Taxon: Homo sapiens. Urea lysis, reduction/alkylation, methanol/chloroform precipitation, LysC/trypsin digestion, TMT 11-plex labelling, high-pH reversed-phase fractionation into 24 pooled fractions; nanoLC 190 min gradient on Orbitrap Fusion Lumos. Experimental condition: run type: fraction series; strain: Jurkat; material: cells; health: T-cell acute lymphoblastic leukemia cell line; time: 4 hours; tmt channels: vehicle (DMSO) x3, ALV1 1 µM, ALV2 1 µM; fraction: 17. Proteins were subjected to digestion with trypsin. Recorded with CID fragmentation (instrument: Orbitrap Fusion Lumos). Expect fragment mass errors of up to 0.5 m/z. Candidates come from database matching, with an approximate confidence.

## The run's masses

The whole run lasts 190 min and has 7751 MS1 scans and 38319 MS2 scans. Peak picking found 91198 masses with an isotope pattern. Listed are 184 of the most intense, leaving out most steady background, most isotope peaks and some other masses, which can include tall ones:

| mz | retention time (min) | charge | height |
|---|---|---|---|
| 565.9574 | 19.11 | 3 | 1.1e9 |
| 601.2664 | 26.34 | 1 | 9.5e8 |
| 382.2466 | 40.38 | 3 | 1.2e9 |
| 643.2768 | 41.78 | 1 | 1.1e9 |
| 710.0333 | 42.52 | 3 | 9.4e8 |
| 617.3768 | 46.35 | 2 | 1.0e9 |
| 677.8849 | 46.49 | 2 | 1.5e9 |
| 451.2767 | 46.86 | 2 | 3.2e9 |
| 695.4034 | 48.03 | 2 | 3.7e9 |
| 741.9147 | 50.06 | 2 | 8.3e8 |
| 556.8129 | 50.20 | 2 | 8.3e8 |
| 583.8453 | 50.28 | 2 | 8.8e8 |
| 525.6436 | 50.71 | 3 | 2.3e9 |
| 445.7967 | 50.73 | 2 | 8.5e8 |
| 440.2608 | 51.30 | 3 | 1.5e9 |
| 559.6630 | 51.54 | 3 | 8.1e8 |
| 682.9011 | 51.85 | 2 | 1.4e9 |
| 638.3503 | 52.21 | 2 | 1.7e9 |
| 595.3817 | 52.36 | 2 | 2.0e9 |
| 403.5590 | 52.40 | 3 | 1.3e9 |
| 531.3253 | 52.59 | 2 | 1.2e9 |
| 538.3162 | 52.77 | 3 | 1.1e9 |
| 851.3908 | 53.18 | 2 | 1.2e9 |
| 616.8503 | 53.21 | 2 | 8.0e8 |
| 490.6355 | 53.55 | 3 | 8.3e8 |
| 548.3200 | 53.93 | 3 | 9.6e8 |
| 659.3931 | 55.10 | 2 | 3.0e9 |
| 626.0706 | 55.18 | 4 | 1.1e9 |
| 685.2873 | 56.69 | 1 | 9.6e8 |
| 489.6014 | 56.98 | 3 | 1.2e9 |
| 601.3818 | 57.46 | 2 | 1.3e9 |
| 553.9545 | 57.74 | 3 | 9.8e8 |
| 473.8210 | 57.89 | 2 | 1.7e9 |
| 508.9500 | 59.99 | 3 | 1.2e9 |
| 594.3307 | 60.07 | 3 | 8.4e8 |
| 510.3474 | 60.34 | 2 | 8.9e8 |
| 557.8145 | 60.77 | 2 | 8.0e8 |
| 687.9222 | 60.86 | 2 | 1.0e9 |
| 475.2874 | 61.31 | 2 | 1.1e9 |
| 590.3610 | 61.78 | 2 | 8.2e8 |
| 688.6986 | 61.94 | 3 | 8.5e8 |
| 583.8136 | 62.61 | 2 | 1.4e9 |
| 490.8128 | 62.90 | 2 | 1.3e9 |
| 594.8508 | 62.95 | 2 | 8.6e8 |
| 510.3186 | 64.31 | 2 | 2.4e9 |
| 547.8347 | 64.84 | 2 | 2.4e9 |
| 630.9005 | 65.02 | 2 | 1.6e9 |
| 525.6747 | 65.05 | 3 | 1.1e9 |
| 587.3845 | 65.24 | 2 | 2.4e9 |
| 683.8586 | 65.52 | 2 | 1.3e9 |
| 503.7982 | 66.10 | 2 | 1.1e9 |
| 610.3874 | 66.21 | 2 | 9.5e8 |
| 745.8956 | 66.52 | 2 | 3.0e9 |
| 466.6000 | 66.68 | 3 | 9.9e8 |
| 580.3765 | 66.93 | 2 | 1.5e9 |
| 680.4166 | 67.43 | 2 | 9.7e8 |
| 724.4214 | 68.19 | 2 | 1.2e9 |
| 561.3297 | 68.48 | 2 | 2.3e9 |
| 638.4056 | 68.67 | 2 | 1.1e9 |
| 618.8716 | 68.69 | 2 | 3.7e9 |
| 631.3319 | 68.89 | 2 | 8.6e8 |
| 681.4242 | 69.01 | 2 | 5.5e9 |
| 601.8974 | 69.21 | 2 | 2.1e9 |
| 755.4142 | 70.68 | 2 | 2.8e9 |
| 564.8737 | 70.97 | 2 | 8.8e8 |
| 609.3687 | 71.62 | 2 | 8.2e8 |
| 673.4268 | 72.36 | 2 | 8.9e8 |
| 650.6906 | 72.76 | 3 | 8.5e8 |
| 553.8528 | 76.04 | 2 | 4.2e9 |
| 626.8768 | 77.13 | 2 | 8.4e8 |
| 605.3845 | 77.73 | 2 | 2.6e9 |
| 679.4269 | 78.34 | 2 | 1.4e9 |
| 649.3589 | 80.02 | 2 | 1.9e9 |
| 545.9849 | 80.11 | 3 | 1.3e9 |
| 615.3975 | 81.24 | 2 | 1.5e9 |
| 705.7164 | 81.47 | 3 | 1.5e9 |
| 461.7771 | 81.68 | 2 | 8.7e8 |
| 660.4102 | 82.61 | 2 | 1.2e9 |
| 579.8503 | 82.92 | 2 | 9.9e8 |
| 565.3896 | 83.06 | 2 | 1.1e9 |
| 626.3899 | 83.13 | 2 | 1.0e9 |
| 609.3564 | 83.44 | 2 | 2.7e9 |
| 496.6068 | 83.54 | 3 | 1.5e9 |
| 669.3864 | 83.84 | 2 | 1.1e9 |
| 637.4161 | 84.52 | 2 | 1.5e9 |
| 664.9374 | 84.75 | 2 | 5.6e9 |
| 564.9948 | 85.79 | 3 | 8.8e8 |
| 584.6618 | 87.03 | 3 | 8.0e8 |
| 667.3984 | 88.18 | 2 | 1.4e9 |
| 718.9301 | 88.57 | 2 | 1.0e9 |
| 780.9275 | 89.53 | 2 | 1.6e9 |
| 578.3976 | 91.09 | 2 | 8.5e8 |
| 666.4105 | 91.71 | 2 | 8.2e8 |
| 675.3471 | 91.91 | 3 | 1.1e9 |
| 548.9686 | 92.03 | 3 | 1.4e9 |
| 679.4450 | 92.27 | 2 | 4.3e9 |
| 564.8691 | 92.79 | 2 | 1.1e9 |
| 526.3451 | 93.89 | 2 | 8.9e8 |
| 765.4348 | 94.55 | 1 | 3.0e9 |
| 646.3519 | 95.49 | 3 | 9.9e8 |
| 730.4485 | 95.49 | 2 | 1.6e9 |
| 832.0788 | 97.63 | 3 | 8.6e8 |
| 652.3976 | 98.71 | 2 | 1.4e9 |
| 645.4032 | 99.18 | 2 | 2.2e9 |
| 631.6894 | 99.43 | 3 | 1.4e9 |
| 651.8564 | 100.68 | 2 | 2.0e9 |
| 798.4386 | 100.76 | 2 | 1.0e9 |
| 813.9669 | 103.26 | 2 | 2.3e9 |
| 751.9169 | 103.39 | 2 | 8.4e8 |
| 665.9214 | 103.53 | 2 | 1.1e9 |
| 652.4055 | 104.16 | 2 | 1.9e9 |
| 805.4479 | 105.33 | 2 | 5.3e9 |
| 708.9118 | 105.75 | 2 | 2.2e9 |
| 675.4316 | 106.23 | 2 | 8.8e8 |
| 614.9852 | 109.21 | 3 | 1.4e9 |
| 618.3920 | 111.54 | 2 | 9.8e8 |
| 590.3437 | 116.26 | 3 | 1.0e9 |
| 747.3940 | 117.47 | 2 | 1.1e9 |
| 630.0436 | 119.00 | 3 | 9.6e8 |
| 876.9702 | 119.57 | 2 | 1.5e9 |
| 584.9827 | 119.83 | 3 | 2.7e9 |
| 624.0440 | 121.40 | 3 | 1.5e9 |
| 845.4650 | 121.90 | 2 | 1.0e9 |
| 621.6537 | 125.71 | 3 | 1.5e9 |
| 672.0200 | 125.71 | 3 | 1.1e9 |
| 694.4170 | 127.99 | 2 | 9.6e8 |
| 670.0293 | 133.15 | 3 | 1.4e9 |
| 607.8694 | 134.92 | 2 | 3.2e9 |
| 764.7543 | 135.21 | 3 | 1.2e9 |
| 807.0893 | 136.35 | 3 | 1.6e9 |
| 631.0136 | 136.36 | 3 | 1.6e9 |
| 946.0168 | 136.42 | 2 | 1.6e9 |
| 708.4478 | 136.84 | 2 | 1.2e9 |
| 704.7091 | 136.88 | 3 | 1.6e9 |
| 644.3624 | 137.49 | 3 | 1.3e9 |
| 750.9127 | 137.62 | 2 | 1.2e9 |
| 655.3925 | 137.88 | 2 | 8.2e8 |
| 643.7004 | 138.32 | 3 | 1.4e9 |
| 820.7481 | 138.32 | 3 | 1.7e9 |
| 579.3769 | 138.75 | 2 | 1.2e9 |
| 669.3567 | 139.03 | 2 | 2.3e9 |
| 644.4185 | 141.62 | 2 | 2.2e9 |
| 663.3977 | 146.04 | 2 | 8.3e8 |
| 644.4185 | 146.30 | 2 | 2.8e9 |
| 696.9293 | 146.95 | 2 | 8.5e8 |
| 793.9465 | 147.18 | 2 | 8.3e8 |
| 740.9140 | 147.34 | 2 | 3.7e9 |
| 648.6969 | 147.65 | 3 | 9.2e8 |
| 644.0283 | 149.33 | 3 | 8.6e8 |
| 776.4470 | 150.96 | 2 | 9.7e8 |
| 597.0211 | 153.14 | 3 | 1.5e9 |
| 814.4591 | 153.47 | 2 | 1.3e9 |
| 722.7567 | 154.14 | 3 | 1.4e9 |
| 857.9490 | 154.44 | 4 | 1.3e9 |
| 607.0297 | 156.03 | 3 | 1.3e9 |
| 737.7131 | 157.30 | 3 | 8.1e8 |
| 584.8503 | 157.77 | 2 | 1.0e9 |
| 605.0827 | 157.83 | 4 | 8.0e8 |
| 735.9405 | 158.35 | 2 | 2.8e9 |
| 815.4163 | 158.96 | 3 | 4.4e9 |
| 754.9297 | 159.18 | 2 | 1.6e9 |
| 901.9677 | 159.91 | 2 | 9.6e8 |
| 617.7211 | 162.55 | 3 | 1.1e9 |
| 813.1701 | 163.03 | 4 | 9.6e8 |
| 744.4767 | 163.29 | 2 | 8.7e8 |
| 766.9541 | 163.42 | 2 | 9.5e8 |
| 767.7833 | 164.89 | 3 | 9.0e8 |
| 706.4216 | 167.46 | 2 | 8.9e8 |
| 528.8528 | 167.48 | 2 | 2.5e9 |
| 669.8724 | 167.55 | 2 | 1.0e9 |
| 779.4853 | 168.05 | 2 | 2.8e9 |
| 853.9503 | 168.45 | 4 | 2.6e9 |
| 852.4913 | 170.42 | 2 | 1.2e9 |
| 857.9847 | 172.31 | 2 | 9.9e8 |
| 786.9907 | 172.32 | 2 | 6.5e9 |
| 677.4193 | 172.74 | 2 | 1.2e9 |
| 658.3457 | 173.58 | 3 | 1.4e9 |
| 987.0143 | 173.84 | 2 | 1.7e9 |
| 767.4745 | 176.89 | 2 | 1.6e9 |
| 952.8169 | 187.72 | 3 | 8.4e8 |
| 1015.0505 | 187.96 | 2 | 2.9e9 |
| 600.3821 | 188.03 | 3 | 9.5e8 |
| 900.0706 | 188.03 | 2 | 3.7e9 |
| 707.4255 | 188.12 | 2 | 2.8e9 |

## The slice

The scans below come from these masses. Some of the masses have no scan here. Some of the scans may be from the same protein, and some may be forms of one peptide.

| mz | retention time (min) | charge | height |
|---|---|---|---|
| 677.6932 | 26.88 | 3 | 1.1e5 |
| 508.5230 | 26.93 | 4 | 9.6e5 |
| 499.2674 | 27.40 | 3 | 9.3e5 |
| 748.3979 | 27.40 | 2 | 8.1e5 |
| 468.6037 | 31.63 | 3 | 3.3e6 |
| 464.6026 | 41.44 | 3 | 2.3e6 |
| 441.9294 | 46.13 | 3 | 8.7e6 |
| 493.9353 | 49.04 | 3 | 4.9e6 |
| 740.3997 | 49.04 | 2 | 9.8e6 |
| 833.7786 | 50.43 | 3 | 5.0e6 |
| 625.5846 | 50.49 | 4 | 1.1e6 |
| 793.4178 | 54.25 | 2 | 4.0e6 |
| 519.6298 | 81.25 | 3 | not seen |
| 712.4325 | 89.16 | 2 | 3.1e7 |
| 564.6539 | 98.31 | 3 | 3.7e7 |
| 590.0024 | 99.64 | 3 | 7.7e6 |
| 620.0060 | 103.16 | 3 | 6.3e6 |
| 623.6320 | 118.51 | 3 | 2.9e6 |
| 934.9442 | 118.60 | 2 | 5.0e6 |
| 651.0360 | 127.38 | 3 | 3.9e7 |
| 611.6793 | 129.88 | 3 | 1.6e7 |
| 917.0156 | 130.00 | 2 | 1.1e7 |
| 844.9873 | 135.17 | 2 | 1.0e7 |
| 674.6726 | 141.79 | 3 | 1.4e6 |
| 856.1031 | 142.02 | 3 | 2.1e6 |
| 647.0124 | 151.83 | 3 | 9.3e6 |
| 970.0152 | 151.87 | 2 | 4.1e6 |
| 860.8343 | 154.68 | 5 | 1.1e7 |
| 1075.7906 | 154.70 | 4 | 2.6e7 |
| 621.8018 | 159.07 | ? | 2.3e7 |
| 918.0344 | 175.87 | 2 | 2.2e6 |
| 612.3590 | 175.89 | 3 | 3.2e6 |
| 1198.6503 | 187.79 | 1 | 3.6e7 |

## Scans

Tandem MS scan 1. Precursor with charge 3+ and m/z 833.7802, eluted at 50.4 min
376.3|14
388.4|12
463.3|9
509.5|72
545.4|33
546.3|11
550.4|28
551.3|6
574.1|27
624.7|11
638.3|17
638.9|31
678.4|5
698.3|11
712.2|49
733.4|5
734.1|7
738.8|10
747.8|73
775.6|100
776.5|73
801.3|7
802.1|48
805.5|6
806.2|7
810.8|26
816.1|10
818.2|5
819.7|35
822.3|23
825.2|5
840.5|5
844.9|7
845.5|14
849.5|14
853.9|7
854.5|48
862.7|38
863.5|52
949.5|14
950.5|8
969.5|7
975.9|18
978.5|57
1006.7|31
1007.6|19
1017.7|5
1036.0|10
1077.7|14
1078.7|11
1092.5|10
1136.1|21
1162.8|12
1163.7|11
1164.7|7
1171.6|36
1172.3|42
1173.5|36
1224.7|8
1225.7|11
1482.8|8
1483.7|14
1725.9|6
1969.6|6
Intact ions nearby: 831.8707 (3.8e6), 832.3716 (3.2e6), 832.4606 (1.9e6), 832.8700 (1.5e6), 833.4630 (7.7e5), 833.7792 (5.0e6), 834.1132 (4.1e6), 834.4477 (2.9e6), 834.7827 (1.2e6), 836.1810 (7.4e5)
Interpreted peaks:
376.3: y(1)
388.4: y(5)(2+)
463.3: y(2)
509.5: b(5)(2+)
545.4: b(3)
546.3: b(3)+i
550.4: y(3)
551.3: y(3)+i
574.1: b(6)(2+)
638.3: b(7)(2+)
678.4: y(4)
712.2: b(8)(2+)
738.8: b(9)-H2O(2+) or b(9)-NH3(2+)
747.8: b(9)(2+)
775.6: y(5)
810.8: b(11)-H2O(2+)
819.7: b(11)(2+)
845.5: y(6)-NH3
853.9: b(12)-H2O(2+)
862.7: y(6) or b(12)(2+)
949.5: y(7)
950.5: y(7)+i
975.9: b(14)(2+)
978.5: y(14)(2+)
1006.7: y(8)
1007.6: y(8)+i
1017.7: b(5)
1036.0: y(15)(2+)
1077.7: y(9)
1078.7: y(9)+i
1092.5: y(16)(2+)
1224.7: y(10)
1482.8: y(12)
Peptide: [TMT6plex]-SIDK[TMT6plex]DEEFAGSSPQSSK[TMT6plex]
Confidence: 99%

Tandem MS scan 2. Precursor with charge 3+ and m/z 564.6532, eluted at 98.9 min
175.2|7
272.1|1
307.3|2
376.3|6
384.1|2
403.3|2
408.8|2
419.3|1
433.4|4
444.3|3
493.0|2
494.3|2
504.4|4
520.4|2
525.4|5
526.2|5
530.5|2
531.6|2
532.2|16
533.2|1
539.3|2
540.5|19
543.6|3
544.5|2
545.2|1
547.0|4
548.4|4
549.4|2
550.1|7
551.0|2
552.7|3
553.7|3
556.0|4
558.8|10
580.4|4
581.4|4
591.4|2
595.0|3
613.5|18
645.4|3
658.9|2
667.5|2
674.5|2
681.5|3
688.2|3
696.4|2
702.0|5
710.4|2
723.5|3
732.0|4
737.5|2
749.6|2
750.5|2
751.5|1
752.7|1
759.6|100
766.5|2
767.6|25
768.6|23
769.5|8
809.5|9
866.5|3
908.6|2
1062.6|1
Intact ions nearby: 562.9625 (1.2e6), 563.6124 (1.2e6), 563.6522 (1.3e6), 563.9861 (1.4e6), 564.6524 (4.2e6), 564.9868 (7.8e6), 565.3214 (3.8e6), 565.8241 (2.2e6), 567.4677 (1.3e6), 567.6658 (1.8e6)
Interpreted peaks:
175.2: y(1)
376.3: y(6)-H2O(2+)
494.3: b(2)
532.2: b(7)-NH3(2+)
540.5: b(7)(2+)
558.8: parent-H2O(3+)
581.4: b(3)
613.5: y(5)
645.4: b(9)(2+)
681.5: y(11)(2+)
702.0: b(10)(2+)
759.6: b(11)(2+)
767.6: b(4)
809.5: y(7)-NH3
866.5: b(5)
Peptide: [TMT6plex]-TYSWVGRPLLDR
Confidence: 99%

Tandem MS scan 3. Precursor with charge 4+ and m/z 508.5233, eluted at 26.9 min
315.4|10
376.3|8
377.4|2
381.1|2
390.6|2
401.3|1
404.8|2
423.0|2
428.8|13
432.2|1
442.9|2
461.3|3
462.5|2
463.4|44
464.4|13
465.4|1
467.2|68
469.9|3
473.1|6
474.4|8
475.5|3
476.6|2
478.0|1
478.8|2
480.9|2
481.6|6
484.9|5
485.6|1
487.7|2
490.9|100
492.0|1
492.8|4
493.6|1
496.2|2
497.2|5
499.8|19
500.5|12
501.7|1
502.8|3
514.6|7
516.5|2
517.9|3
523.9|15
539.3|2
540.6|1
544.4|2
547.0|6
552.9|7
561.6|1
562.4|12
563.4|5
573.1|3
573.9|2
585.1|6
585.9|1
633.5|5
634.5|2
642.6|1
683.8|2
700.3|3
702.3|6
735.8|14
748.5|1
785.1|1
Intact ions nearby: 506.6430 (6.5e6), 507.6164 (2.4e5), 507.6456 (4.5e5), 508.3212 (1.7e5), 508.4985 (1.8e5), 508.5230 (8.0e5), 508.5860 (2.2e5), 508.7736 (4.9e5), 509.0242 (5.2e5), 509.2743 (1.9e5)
Interpreted peaks:
315.4: b(3)(2+)
376.3: y(1)
377.4: y(1)+i
428.8: b(9)(3+) or y(10)-H2O(3+)
463.4: y(2)
464.4: y(2)+i
467.2: b(10)(3+)
490.9: b(11)(3+)
516.5: b(7)(2+)
523.9: b(12)(3+)
562.4: y(3)
563.4: y(3)+i
633.5: y(4)
634.5: y(4)+i
735.8: b(11)(2+)
Peptide: [TMT6plex]-RQDTLMGHDDAVSK[TMT6plex]
Confidence: 99%

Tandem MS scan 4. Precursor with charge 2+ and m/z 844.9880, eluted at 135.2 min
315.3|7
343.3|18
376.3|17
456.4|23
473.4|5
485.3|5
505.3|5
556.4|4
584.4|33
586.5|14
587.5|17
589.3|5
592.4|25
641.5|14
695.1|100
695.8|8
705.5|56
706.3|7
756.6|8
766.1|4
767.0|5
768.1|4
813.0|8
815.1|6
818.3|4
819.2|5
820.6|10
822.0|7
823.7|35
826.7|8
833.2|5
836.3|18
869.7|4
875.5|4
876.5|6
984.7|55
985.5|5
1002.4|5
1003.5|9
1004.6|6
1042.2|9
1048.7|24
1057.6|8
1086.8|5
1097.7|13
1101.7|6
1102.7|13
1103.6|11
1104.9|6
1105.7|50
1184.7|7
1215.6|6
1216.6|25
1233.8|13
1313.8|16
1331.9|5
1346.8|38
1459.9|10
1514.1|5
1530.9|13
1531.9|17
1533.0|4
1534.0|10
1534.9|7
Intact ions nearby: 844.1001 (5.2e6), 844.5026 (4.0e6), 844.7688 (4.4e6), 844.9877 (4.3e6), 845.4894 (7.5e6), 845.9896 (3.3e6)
Interpreted peaks:
315.3: a(1)
343.3: b(1)
376.3: y(1)
456.4: b(2)
505.3: y(2)
556.4: a(3)
584.4: b(3)
592.4: y(3)
641.5: b(4)
705.5: y(4)
820.6: y(5)
836.3: parent-H2O(2+)
869.7: b(6)
984.7: b(7)
985.5: b(7)+i
1048.7: y(7)
1097.7: b(8)
1105.7: y(8)
1184.7: b(9)
1216.6: y(9)-NH3
1233.8: y(9)
1313.8: b(10)
1346.8: y(10)
Peptide: [TMT6plex]-LLQGPMDISEK[TMT6plex]
Confidence: 99%

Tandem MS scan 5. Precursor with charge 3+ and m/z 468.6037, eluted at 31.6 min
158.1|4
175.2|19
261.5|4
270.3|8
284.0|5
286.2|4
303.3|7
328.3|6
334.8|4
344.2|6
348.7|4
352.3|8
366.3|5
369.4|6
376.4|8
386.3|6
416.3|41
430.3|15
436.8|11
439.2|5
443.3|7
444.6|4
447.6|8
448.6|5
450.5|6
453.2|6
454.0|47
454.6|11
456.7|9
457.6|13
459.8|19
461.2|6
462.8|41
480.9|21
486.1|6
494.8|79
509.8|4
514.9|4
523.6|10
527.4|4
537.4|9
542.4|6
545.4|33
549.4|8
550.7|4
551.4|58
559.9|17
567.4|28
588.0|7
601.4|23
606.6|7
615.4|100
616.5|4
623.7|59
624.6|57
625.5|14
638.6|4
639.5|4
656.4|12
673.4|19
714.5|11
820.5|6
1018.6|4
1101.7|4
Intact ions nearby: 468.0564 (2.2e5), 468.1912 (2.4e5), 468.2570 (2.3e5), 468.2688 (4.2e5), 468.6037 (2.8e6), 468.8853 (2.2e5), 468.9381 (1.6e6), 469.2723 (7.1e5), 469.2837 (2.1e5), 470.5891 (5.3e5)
Interpreted peaks:
175.2: y(1)
286.2: y(2)-NH3
303.3: y(2)
366.3: b(4)(2+)
386.3: b(1)
416.3: y(3)
430.3: b(5)(2+)
462.8: parent-H2O(3+)
494.8: b(6)(2+)
509.8: y(8)(2+)
545.4: y(4)
551.4: b(7)(2+)
567.4: b(3)-NH3
615.4: b(8)(2+)
656.4: y(5)-NH3
673.4: y(5)
820.5: y(6)
1018.6: y(8)
1101.7: b(7)
Peptide: [TMT6plex]-RPTFQELQR
Confidence: 99%

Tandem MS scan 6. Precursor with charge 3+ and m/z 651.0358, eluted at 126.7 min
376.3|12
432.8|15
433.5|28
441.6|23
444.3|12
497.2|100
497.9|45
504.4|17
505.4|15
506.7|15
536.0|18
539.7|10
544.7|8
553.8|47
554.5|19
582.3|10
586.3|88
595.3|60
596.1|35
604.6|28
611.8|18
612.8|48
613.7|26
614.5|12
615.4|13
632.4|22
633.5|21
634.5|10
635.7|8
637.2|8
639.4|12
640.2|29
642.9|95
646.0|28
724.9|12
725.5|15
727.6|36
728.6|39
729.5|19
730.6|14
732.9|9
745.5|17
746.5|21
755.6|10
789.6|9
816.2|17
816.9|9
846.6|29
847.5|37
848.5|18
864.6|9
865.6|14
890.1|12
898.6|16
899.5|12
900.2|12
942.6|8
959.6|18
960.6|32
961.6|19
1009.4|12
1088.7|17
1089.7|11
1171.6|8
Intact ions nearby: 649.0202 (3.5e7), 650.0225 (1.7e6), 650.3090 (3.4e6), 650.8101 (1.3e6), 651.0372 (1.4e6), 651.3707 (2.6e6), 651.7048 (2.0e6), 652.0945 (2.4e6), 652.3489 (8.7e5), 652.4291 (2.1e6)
Interpreted peaks:
444.3: b(2)
497.2: b(7)(2+)
504.4: y(4)
544.7: y(9)(2+) or b(8)-H2O(2+)
553.8: b(8)(2+)
612.8: y(10)(2+)
615.4: y(5)-NH3
632.4: y(5)
724.9: b(11)(2+)
727.6: b(5)
745.5: y(6)
846.6: y(7) or b(6)-H2O
864.6: b(6)
959.6: y(8)
Peptide: [TMT6plex]-VDGLLHQLTLQSNQR
Confidence: 99%

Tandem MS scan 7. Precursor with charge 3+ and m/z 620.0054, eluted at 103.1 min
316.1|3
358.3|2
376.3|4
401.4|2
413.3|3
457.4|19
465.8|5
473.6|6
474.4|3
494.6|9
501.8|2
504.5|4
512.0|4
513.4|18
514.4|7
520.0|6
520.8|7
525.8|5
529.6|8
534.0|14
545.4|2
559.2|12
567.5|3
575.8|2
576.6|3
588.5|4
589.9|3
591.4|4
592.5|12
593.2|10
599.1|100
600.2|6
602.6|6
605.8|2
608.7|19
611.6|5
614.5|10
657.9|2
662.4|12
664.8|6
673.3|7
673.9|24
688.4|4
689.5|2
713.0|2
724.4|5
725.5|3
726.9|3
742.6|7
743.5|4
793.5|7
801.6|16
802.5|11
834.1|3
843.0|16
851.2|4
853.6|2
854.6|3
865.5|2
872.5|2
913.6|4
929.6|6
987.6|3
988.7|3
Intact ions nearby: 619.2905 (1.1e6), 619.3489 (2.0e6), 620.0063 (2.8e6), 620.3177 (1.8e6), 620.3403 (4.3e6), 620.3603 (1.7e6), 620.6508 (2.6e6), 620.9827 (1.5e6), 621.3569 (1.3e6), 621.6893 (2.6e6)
Interpreted peaks:
457.4: b(3)
494.6: b(8)(2+)
513.4: y(4)
514.4: y(4)+i
529.6: y(8)(2+)
559.2: b(9)(2+)
614.5: y(5) or y(10)(2+)
657.9: y(11)(2+)
688.4: b(6)
689.5: b(6)+i
724.4: y(6)-H2O
742.6: y(6)
743.5: y(6)+i
801.6: b(7)
987.6: b(8)
Peptide: [TMT6plex]-VAGSSGIWEQTPQIR
Confidence: 99%

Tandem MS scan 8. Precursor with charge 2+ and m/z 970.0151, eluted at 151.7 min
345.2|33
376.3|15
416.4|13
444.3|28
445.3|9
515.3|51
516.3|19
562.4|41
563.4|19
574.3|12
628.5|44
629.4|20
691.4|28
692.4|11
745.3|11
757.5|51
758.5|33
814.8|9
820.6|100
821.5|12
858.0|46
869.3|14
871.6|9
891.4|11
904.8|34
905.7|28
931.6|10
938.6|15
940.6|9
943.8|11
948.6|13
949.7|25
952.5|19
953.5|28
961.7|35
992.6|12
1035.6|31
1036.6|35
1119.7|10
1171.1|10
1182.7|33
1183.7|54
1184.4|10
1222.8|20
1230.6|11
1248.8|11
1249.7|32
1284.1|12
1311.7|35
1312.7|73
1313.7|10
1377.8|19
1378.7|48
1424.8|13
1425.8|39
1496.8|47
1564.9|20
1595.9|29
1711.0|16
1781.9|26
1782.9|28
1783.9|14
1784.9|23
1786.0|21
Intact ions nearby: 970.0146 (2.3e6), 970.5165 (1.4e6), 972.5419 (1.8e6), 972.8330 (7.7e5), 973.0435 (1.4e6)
Interpreted peaks:
345.2: b(1)
376.3: y(1)
416.4: a(2)
444.3: b(2)
445.3: b(2)+i
515.3: b(3)
516.3: b(3)+i
562.4: y(2)
563.4: y(2)+i
628.5: b(4)
629.4: b(4)+i
691.4: y(3)
692.4: y(3)+i
757.5: b(5)
820.6: y(4)
821.5: y(4)+i
931.6: y(5)-NH3
948.6: y(5)
1035.6: y(6)
1119.7: b(8)
1182.7: y(7)
1248.8: b(9)
1311.7: y(8)
1377.8: b(10)
1424.8: y(9)
Peptide: [TMT6plex]-DVAIEFSQEEWK[TMT6plex]
Confidence: 99%

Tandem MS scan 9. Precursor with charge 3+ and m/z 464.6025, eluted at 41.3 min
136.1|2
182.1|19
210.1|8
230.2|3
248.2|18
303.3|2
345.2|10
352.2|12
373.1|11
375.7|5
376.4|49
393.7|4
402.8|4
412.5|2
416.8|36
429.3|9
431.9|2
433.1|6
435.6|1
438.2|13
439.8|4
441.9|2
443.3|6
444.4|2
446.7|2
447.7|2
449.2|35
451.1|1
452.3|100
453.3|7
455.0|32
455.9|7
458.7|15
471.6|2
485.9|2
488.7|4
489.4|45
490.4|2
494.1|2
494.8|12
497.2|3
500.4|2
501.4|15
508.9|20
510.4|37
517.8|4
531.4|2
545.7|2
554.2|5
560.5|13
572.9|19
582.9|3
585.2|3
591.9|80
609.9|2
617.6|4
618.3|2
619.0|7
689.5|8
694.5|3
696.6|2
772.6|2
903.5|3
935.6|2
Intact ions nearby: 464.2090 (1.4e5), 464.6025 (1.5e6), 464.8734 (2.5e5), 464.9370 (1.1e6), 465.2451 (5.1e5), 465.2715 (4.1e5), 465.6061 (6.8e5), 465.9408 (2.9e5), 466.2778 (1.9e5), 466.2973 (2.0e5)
Interpreted peaks:
345.2: b(6)(2+)
376.4: y(1)
416.8: y(5)(2+)
452.3: b(8)(2+) or y(6)(2+)
458.7: parent-H2O(3+)
489.4: y(2) or b(4)
508.9: b(9)(2+)
560.5: b(5)
689.5: b(6)
772.6: b(7)-H2O
903.5: b(8)
Peptide: RMSNAETLLK[TMT6plex]
Confidence: 40%
Other candidates: [TMT6plex]-DLDRASEK[TMT6plex] (confidence 5%)
The evidence is split between these peptides.

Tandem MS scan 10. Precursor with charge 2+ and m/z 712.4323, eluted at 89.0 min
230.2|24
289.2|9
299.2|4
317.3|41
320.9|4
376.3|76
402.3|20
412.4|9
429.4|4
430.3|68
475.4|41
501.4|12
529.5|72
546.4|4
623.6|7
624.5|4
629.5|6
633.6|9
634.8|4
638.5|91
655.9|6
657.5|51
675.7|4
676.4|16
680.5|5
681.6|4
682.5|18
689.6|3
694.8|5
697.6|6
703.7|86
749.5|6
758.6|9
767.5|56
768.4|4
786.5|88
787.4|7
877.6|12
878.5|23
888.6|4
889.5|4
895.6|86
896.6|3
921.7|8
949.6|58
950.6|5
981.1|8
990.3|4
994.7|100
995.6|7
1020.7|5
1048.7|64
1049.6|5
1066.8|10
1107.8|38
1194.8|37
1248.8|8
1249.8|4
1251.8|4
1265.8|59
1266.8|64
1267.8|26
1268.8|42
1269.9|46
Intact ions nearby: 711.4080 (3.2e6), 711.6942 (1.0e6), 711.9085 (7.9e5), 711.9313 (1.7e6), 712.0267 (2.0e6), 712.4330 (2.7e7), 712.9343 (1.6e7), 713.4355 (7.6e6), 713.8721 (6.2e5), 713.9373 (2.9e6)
Interpreted peaks:
289.2: a(1)
317.3: b(1)
376.3: y(1)
402.3: a(2)
412.4: b(2)-H2O
430.3: b(2)
475.4: y(2)
501.4: a(3)
529.5: b(3)
629.5: a(4)
638.5: y(3)
657.5: b(4)
703.7: parent-H2O(2+)
749.5: y(4)-H2O
758.6: a(5)
767.5: y(4)
786.5: b(5)
787.4: b(5)+i
877.6: y(5)-H2O
878.5: y(5)-NH3
895.6: y(5)
896.6: y(5)+i
921.7: a(6)
949.6: b(6)
950.6: b(6)+i
994.7: y(6)
995.6: y(6)+i
1020.7: a(7)
1048.7: b(7)
1049.6: b(7)+i
1107.8: y(7)
Peptide: [TMT6plex]-SIVQEYVK[TMT6plex]
Confidence: 99%

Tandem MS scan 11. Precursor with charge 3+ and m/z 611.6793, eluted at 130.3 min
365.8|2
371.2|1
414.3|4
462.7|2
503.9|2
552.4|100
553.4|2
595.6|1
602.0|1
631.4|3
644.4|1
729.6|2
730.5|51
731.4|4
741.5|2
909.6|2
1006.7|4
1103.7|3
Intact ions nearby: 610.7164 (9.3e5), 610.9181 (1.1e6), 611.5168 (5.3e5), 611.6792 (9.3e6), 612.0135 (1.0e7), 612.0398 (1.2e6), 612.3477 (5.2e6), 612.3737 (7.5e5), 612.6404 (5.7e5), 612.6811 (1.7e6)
Interpreted peaks:
365.8: b(4)(2+)
414.3: b(5)(2+)
462.7: b(6)(2+)
552.4: y(10)(2+)
631.4: b(3)
644.4: y(5)
730.5: b(4)
731.4: b(4)+i
741.5: y(6)
909.6: y(8)
1006.7: y(9)
1103.7: y(10)
Peptide: [TMT6plex]-SWQVPPPAPEVQIR
Confidence: 90%

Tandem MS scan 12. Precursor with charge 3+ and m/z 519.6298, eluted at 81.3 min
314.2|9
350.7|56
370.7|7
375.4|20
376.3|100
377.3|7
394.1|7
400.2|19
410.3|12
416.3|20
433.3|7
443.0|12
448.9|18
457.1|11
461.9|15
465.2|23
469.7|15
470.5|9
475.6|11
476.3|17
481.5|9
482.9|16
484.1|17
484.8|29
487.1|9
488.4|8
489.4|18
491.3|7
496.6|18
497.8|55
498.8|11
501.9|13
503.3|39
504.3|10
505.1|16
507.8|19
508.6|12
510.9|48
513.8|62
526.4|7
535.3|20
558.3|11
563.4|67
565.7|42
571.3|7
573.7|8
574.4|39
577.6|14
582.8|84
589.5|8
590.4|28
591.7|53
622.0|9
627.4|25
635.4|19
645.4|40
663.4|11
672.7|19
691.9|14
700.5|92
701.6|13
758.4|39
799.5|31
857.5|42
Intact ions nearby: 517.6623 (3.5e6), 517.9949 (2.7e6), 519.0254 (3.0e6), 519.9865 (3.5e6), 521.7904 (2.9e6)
Interpreted peaks:
350.7: y(5)(2+)
416.3: y(3)
457.1: y(7)(2+)
491.3: y(8)-H2O(2+)
497.8: b(7)(2+)
513.8: parent-H2O(3+)
558.3: b(3)
563.4: y(4)
571.3: b(8)(2+)
627.4: b(4)-H2O
635.4: b(9)(2+)
645.4: b(4)
691.9: b(10)(2+)
700.5: y(5)
701.6: y(5)+i
758.4: b(5)
799.5: y(6)
857.5: b(6)
Peptide: [TMT6plex]-EAQSLVHFQLR
Confidence: 99%

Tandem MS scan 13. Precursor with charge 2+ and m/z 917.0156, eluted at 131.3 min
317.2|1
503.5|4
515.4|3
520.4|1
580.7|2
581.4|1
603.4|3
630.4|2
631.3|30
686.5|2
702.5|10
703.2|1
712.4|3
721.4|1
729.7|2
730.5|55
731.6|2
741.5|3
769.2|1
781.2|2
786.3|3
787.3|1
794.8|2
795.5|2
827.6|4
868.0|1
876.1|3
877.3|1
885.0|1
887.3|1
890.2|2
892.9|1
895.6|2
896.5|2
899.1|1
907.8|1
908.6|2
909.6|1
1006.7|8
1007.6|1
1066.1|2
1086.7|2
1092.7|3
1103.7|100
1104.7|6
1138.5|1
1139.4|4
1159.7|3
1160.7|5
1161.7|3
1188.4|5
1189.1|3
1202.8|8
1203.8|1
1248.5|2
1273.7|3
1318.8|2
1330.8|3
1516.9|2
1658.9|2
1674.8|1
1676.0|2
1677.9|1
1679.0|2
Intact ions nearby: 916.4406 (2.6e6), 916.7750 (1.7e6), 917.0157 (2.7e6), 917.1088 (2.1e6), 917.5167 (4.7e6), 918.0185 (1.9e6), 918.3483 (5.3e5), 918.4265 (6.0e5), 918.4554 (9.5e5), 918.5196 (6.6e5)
Same neutral mass as scan 11, in a different charge state. Recurring here: that scan's b(3), b(4), y(6), y(9) and y(10).
Interpreted peaks:
503.5: b(2)
515.4: y(4)
603.4: a(3)
631.3: b(3)
702.5: a(4)
712.4: b(4)-H2O
730.5: b(4)
731.6: b(4)+i
741.5: y(6)
795.5: y(7)-NH3
827.6: b(5)
1006.7: y(9)
1007.6: y(9)+i
1086.7: y(10)-NH3
1092.7: b(8)
1103.7: y(10)
1104.7: y(10)+i
1202.8: y(11)
1203.8: y(11)+i
1318.8: b(10)
1330.8: y(12)
Peptide: [TMT6plex]-SWQVPPPAPEVQIR
Confidence: 99%

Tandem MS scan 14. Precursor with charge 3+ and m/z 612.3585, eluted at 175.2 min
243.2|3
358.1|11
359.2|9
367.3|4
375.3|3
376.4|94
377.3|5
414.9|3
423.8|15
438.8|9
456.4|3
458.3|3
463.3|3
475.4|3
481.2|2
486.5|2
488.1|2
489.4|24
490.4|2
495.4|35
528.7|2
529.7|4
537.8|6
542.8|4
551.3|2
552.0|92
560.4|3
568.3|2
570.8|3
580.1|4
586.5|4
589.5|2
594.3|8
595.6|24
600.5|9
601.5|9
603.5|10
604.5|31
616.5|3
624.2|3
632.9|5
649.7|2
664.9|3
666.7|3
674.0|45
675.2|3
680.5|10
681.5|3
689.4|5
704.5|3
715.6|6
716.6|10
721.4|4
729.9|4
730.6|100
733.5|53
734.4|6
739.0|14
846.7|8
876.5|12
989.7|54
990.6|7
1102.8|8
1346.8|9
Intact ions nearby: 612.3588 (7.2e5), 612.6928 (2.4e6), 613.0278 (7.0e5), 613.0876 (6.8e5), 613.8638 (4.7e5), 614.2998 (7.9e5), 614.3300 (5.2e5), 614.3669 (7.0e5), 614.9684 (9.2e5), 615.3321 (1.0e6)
Interpreted peaks:
367.3: y(4)(2+)
376.4: y(1)
377.3: y(1)+i
423.8: y(5)(2+)
438.8: b(6)(2+)
456.4: b(2)
486.5: b(7)-H2O(2+)
489.4: y(2)
490.4: y(2)+i
495.4: b(7)(2+)
552.0: b(8)(2+)
586.5: y(3)-H2O
604.5: y(3)
616.5: b(9)(2+)
674.0: b(10)(2+)
704.5: b(4)
715.6: y(4)-H2O
721.4: b(11)-H2O(2+)
730.6: b(11)(2+)
733.5: y(4)
734.4: y(4)+i
846.7: y(5)
876.5: b(6)
989.7: b(7)
990.6: b(7)+i
1102.8: b(8)
1346.8: b(10)
Peptide: [TMT6plex]-ILTM[Oxidation]DGLIEDIK[TMT6plex]
Confidence: 99%

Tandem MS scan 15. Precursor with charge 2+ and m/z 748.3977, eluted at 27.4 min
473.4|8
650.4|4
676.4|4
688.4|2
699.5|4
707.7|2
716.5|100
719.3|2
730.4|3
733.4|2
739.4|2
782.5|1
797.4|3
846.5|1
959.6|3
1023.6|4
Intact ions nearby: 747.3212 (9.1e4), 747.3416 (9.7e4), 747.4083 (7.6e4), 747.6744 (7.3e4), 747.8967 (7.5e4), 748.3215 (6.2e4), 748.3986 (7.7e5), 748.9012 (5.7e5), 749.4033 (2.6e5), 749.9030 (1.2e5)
Interpreted peaks:
473.4: y(2)
650.4: b(3)
699.5: y(4)
797.4: b(4)
1023.6: b(6)
Peptide: [TMT6plex]-YQEM[Oxidation]PEPK[TMT6plex]
Confidence: 90%

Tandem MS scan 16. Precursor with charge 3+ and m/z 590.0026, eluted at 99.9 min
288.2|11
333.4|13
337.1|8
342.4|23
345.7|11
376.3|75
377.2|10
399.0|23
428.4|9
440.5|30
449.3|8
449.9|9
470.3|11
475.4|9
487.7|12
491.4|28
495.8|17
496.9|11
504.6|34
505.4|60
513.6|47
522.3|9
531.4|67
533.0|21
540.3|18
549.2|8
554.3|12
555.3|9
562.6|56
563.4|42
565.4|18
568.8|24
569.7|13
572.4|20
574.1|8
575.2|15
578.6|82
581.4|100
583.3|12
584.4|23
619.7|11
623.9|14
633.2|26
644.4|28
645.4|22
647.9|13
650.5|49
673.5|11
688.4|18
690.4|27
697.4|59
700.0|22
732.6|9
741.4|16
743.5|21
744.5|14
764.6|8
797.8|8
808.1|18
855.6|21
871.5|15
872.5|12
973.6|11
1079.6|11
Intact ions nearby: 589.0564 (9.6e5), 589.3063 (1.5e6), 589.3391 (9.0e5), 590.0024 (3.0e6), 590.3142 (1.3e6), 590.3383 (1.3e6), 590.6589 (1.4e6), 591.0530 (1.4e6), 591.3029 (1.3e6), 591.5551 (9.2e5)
Interpreted peaks:
288.2: y(2)
342.4: b(4)(2+)
399.0: b(5)(2+)
449.3: b(6)(2+)
504.6: b(7)-H2O(2+)
513.6: b(7)(2+)
531.4: y(4)
562.6: b(8)(2+)
584.4: parent-H2O(3+)
619.7: b(9)(2+)
644.4: y(5)
743.5: y(6)
797.8: b(12)(2+)
871.5: y(7)
Peptide: [TMT6plex]-THSQLTQVINELR
Confidence: 99%

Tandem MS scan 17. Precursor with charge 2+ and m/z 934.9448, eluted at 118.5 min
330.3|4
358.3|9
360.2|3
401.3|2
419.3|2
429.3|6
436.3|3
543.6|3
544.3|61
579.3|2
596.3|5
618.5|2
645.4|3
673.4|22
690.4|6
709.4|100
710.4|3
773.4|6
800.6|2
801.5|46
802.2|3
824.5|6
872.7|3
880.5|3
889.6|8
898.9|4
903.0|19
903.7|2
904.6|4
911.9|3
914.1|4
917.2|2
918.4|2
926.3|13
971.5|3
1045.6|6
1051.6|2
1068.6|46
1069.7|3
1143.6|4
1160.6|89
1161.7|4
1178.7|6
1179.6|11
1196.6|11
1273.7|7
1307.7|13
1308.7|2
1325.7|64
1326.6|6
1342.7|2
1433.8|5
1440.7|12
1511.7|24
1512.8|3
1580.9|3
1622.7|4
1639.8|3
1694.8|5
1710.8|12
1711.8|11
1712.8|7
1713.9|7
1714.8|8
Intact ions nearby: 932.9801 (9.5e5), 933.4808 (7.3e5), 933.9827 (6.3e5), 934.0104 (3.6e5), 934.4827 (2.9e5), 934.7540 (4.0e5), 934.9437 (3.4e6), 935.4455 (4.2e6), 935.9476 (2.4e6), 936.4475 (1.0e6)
Interpreted peaks:
330.3: a(1)
358.3: b(1)
401.3: a(2)
419.3: y(4)-NH3
429.3: b(2)
436.3: y(4)
544.3: b(3)
579.3: y(5)-NH3
596.3: y(5)
645.4: a(4)
673.4: b(4)
709.4: y(6)
710.4: y(6)+i
773.4: a(5)
801.5: b(5)
824.5: y(7)
880.5: b(6)-H2O
926.3: parent-H2O(2+)
971.5: y(8)
1045.6: b(7)
1051.6: y(9)-NH3
1068.6: y(9)
1069.7: y(9)+i
1143.6: b(8)-NH3
1160.6: b(8)
1161.7: b(8)+i
1178.7: y(10)-H2O
1179.6: y(10)-NH3
1196.6: y(10)
1273.7: b(9)
1307.7: y(11)-H2O
1325.7: y(11)
1326.6: y(11)+i
1433.8: b(10)
1440.7: y(12)
1511.7: y(13)
1512.8: y(13)+i
1580.9: b(11)
1694.8: b(13)
Peptide: [TMT6plex]-QADEQPFDLC[Carbamidomethyl]FGGR
Confidence: 99%

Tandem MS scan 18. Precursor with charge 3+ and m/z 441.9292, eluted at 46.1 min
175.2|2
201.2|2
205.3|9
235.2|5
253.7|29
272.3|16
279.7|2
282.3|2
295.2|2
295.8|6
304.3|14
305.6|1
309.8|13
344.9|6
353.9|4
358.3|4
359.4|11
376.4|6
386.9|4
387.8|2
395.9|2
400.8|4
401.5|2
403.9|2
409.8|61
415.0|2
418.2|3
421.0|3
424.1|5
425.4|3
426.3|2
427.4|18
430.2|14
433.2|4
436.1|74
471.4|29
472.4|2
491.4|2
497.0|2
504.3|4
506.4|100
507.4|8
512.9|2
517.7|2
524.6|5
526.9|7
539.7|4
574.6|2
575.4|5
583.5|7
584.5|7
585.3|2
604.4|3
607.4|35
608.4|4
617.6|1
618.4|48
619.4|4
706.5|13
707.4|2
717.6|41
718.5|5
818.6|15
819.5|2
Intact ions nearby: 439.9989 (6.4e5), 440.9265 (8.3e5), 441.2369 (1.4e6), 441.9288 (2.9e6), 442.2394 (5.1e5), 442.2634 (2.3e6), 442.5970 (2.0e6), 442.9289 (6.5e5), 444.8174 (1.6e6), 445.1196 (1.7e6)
Interpreted peaks:
175.2: y(1)
205.3: y(3)(2+)
253.7: y(4)(2+)
272.3: y(2)
304.3: y(5)(2+)
309.8: b(3)(2+)
353.9: y(6)(2+)
358.3: b(1)
359.4: b(4)(2+)
400.8: b(5)-H2O(2+)
409.8: b(5)(2+)
427.4: y(7)(2+)
436.1: parent-H2O(3+)
471.4: b(2)
472.4: b(2)+i
506.4: y(4)
507.4: y(4)+i
526.9: b(7)(2+)
575.4: b(8)(2+)
607.4: y(5)
608.4: y(5)+i
618.4: b(3)
619.4: b(3)+i
706.5: y(6)
707.4: y(6)+i
717.6: b(4)
718.5: b(4)+i
818.6: b(5)
819.5: b(5)+i
Peptide: [TMT6plex]-QLFVTPHPR
Confidence: 99%

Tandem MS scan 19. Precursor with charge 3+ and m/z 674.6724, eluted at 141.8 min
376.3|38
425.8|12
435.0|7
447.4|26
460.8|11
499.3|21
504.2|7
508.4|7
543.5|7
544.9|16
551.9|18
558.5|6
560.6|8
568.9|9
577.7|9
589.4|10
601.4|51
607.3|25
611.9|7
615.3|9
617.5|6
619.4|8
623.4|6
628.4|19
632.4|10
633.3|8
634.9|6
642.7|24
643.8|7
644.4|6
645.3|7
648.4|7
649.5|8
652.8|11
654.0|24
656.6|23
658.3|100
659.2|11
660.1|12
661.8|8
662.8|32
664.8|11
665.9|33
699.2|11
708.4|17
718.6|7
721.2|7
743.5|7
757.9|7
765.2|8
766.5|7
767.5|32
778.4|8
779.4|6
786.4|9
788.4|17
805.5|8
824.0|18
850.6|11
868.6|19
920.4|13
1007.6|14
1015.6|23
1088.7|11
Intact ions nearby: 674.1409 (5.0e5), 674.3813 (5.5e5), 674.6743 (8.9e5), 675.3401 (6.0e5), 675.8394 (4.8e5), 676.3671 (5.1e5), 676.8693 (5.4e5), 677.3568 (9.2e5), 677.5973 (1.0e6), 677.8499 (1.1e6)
Interpreted peaks:
376.3: y(1)
447.4: y(2)
460.8: y(6)(2+)
499.3: b(7)-H2O(2+)
504.2: y(7)(2+)
508.4: b(7)(2+)
551.9: b(8)(2+)
568.9: y(8)-H2O(2+)
577.7: y(8)(2+)
589.4: y(3)-H2O
607.3: y(3)
619.4: y(9)-H2O(2+)
628.4: y(9)(2+)
652.8: b(10)(2+)
708.4: b(11)(2+)
767.5: b(5)
788.4: b(12)(2+) or y(5)-NH3
805.5: y(5)
824.0: b(13)(2+)
850.6: b(6)-H2O
868.6: b(6) or y(13)(2+)
920.4: y(6)
1007.6: y(7)
1015.6: b(7)
Peptide: [TMT6plex]-GYGFITFSDSE[Dehydrated]C[Carbamidomethyl]AK[TMT6plex]
Confidence: 35%
Other candidates: [TMT6plex]-GYGFITFSDS[Dehydrated]EC[Carbamidomethyl]AK[TMT6plex] (confidence 30%); [TMT6plex]-GYGFITFSD[Dehydrated]SEC[Carbamidomethyl]AK[TMT6plex] (confidence 25%)
Localization is not certain.

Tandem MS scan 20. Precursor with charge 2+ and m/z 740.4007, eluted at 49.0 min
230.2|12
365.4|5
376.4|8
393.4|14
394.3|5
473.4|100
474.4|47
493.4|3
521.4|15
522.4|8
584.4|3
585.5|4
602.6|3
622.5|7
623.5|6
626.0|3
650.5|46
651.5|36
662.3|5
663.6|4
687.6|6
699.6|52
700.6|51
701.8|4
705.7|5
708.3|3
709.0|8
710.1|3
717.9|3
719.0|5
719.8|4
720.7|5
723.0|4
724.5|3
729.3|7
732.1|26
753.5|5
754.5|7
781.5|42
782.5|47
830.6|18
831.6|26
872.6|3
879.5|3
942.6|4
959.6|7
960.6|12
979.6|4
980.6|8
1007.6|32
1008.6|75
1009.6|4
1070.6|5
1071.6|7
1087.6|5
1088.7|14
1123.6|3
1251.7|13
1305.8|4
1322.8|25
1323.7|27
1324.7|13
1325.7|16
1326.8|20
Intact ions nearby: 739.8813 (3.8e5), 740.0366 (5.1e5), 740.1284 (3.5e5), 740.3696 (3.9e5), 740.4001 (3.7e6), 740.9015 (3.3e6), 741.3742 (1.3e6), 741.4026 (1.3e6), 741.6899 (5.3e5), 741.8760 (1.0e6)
Relative to scan 15, this peptide measures about 15.99 Da lighter. Shared peaks include that scan's b(3), y(2) and y(4). Moved by the same mass: that scan's b(4) to 781.5, b(6) to 1007.6.
Interpreted peaks:
365.4: a(1)
376.4: y(1)
393.4: b(1)
394.3: b(1)+i
473.4: y(2)
493.4: a(2)
521.4: b(2)
584.4: y(3)-H2O
585.5: y(3)-NH3
602.6: y(3)
622.5: a(3)
650.5: b(3)
699.6: y(4)
753.5: a(4)
781.5: b(4)
830.6: y(5)
942.6: y(6)-NH3
959.6: y(6)
979.6: a(6)
1007.6: b(6)
1070.6: y(7)-NH3
Peptide: [TMT6plex]-YQEMPEPK[TMT6plex]
Confidence: 99%

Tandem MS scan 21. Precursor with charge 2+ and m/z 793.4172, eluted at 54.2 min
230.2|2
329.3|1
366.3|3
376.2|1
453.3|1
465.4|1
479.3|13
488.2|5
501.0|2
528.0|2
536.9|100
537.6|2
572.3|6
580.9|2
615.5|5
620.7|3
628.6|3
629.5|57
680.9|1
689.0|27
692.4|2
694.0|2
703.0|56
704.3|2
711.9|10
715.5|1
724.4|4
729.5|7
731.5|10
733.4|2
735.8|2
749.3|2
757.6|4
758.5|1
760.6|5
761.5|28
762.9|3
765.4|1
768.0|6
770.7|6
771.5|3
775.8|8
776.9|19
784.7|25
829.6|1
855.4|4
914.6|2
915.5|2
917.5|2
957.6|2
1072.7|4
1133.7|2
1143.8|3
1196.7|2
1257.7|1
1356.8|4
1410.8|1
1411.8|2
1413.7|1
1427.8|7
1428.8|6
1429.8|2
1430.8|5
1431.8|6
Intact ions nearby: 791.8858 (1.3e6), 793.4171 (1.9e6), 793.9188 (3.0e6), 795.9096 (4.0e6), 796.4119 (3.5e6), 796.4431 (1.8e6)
Interpreted peaks:
479.3: b(5)(2+)
536.9: b(6)(2+)
629.5: y(5)
703.0: b(9)(2+)
731.5: b(3)
784.7: parent-H2O(2+)
855.4: y(7)
957.6: b(5)
1072.7: b(6)
1143.8: b(7)
1257.7: b(8)
Peptide: [TMT6plex]-GSK[TMT6plex]PEDANFY
Confidence: 99%

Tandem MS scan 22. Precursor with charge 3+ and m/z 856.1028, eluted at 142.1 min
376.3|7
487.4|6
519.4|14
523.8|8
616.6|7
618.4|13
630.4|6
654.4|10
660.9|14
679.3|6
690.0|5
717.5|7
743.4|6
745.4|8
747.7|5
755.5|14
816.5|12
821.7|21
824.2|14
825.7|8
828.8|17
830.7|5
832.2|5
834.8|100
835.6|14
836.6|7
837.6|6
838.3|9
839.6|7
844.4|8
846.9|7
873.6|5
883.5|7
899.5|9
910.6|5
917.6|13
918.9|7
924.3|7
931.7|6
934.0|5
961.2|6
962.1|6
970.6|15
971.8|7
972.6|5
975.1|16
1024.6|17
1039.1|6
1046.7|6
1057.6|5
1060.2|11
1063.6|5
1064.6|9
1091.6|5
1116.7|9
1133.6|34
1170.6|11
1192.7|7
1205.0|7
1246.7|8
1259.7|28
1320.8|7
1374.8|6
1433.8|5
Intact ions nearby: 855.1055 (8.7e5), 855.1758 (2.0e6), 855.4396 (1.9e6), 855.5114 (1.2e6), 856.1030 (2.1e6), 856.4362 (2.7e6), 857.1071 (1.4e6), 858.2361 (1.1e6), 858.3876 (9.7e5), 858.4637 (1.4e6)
Interpreted peaks:
487.4: b(3)
519.4: y(4)
618.4: y(5)
660.9: b(10)(2+)
745.4: b(5)
755.5: y(6)
816.5: b(6)
825.7: y(13)(2+)
883.5: y(7)
899.5: b(7)-H2O
917.6: b(7)
970.6: y(8)
971.8: y(8)+i
975.1: b(15)(2+)
1024.6: b(16)(2+)
1046.7: b(8)-H2O
1060.2: b(17)(2+)
1064.6: b(8)
1116.7: b(18)(2+) or y(19)-H2O(2+)
1133.6: y(9)
1192.7: b(9)
1246.7: y(10)
1320.8: b(10)
1374.8: y(11)
1433.8: b(11)
Peptide: [TMT6plex]-SGLEEATFQQIYSQHVALC[Carbamidomethyl]R
Confidence: 99%

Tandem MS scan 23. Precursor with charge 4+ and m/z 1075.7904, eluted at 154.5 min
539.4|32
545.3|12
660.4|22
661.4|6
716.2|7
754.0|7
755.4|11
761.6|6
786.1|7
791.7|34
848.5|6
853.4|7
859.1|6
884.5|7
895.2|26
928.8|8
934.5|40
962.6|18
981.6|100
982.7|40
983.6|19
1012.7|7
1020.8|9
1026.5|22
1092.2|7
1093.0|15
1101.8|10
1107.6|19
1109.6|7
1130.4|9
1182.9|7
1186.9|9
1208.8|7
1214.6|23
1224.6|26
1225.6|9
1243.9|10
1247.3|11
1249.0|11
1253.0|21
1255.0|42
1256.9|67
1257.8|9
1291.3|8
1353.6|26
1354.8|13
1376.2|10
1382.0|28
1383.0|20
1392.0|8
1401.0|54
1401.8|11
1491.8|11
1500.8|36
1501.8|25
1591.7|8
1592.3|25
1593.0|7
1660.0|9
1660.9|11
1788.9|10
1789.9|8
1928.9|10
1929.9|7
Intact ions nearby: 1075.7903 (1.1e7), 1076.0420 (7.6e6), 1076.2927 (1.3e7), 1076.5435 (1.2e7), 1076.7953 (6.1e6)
Interpreted peaks:
539.4: y(2)
545.3: b(3)
660.4: b(4)
661.4: b(4)+i
754.0: y(16)(3+)
755.4: y(4)
761.6: b(5)
791.7: y(17)(3+)
848.5: b(6)
859.1: y(19)(3+)
884.5: y(5)
895.2: y(14)(2+)
934.5: y(21)(3+)
962.6: b(7)
981.6: y(6)
982.7: y(6)+i
1012.7: b(16)-H2O(2+)
1026.5: y(23)(3+)
1107.6: b(26)(3+) or y(25)-H2O(3+)
1109.6: b(8)
1130.4: y(16)(2+)
1182.9: b(28)(3+)
1186.9: y(17)(2+)
1214.6: y(8)-H2O or y(28)(3+)
1224.6: b(9)
1225.6: b(9)+i
1253.0: y(29)(3+)
1255.0: b(30)(3+)
1256.9: b(18)(2+)
1291.3: y(30)(3+)
1353.6: b(10)
1354.8: b(10)+i
1392.0: y(21)-H2O(2+)
1401.0: y(21)(2+)
1491.8: y(11)
1500.8: b(11)
1501.8: b(11)+i
1591.7: b(25)(2+)
1788.9: y(14)
1789.9: y(14)+i
1928.9: b(15)
1929.9: b(15)+i
Peptide: [TMT6plex]-SIDDTSNFDEFPESDILK[TMT6plex]PTVATSNHPETDYK[TMT6plex]
Confidence: 99%

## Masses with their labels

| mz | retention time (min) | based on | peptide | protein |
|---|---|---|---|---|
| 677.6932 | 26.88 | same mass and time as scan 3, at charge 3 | [TMT6plex]-RQDTLMGHDDAVSK[TMT6plex] | NSMAF |
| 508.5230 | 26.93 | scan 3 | [TMT6plex]-RQDTLMGHDDAVSK[TMT6plex] | NSMAF |
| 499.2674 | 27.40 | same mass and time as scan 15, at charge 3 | [TMT6plex]-YQEM[Oxidation]PEPK[TMT6plex] | NSMAF |
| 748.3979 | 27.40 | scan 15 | [TMT6plex]-YQEM[Oxidation]PEPK[TMT6plex] | NSMAF |
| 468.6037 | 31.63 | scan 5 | [TMT6plex]-RPTFQELQR | ANKZF1 |
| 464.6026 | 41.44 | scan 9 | RMSNAETLLK[TMT6plex] (only a guess) | HIVEP1, if the peptide is right |
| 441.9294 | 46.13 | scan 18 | [TMT6plex]-QLFVTPHPR | NSMAF |
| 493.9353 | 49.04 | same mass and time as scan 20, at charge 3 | [TMT6plex]-YQEMPEPK[TMT6plex] | NSMAF |
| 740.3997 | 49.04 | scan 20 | [TMT6plex]-YQEMPEPK[TMT6plex] | NSMAF |
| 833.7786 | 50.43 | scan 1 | [TMT6plex]-SIDK[TMT6plex]DEEFAGSSPQSSK[TMT6plex] | FAN1 |
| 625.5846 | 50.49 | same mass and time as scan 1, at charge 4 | [TMT6plex]-SIDK[TMT6plex]DEEFAGSSPQSSK[TMT6plex] | FAN1 |
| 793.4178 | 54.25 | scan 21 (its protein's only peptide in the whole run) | [TMT6plex]-GSK[TMT6plex]PEDANFY | CD3E (rests on one peptide) |
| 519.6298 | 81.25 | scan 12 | [TMT6plex]-EAQSLVHFQLR | PLEKHG4 |
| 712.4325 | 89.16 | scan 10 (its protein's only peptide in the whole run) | [TMT6plex]-SIVQEYVK[TMT6plex] | TARBP1 (rests on one peptide) |
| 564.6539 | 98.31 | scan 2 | [TMT6plex]-TYSWVGRPLLDR | ORC1 |
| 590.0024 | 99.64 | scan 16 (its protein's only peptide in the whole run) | [TMT6plex]-THSQLTQVINELR | RTEL1 (rests on one peptide) |
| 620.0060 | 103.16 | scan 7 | [TMT6plex]-VAGSSGIWEQTPQIR | HIVEP1 |
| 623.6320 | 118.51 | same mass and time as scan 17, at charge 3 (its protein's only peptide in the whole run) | [TMT6plex]-QADEQPFDLC[Carbamidomethyl]FGGR | PPRC1 (rests on one peptide) |
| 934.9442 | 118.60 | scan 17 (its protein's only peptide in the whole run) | [TMT6plex]-QADEQPFDLC[Carbamidomethyl]FGGR | PPRC1 (rests on one peptide) |
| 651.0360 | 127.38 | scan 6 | [TMT6plex]-VDGLLHQLTLQSNQR | PLEKHG4 |
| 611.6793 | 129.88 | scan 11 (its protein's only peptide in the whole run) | [TMT6plex]-SWQVPPPAPEVQIR | BABAM1 (rests on one peptide) |
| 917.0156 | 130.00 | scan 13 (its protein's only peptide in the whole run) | [TMT6plex]-SWQVPPPAPEVQIR | BABAM1 (rests on one peptide) |
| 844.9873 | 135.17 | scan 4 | [TMT6plex]-LLQGPMDISEK[TMT6plex] | ANKZF1 |
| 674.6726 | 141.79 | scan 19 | [TMT6plex]-GYGFITFSDSE[Dehydrated]C[Carbamidomethyl]AK[TMT6plex] (site uncertain) | RBM39 |
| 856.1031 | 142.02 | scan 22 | [TMT6plex]-SGLEEATFQQIYSQHVALC[Carbamidomethyl]R | ORC1 |
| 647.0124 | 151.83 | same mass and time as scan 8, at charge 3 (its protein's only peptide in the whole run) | [TMT6plex]-DVAIEFSQEEWK[TMT6plex] | ZNF525 (or a close relative) (rests on one peptide) |
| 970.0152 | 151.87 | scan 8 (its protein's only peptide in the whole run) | [TMT6plex]-DVAIEFSQEEWK[TMT6plex] | ZNF525 (or a close relative) (rests on one peptide) |
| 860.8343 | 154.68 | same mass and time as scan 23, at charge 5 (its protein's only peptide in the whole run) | [TMT6plex]-SIDDTSNFDEFPESDILK[TMT6plex]PTVATSNHPETDYK[TMT6plex] | STK38 (rests on one peptide) |
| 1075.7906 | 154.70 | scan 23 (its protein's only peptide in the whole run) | [TMT6plex]-SIDDTSNFDEFPESDILK[TMT6plex]PTVATSNHPETDYK[TMT6plex] | STK38 (rests on one peptide) |
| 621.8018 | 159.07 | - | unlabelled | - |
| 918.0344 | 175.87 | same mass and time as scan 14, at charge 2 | [TMT6plex]-ILTM[Oxidation]DGLIEDIK[TMT6plex] | MRPS21 |
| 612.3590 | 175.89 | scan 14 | [TMT6plex]-ILTM[Oxidation]DGLIEDIK[TMT6plex] | MRPS21 |
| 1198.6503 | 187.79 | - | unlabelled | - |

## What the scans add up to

- Scans 2 and 22: 2 peptides of Origin recognition complex subunit 1 (ORC1, Q13415). These scans cover residues 13-24 and 788-807 of its 861 residues.
- Scans 3, 15, 18 and 20: 3 peptides of Protein FAN (NSMAF, Q92636). These scans cover residues 378-385, 566-574 and 706-719 of its 917 residues.
- Scans 4 and 5: 2 peptides of tRNA endonuclease ANKZF1 (ANKZF1, Q9H8Y5). These scans cover residues 61-71 and 330-338 of its 726 residues.
- Scans 6 and 12: 2 peptides of Puratrophin-1 (PLEKHG4, Q58EX7). These scans cover residues 431-445 and 893-903 of its 1191 residues.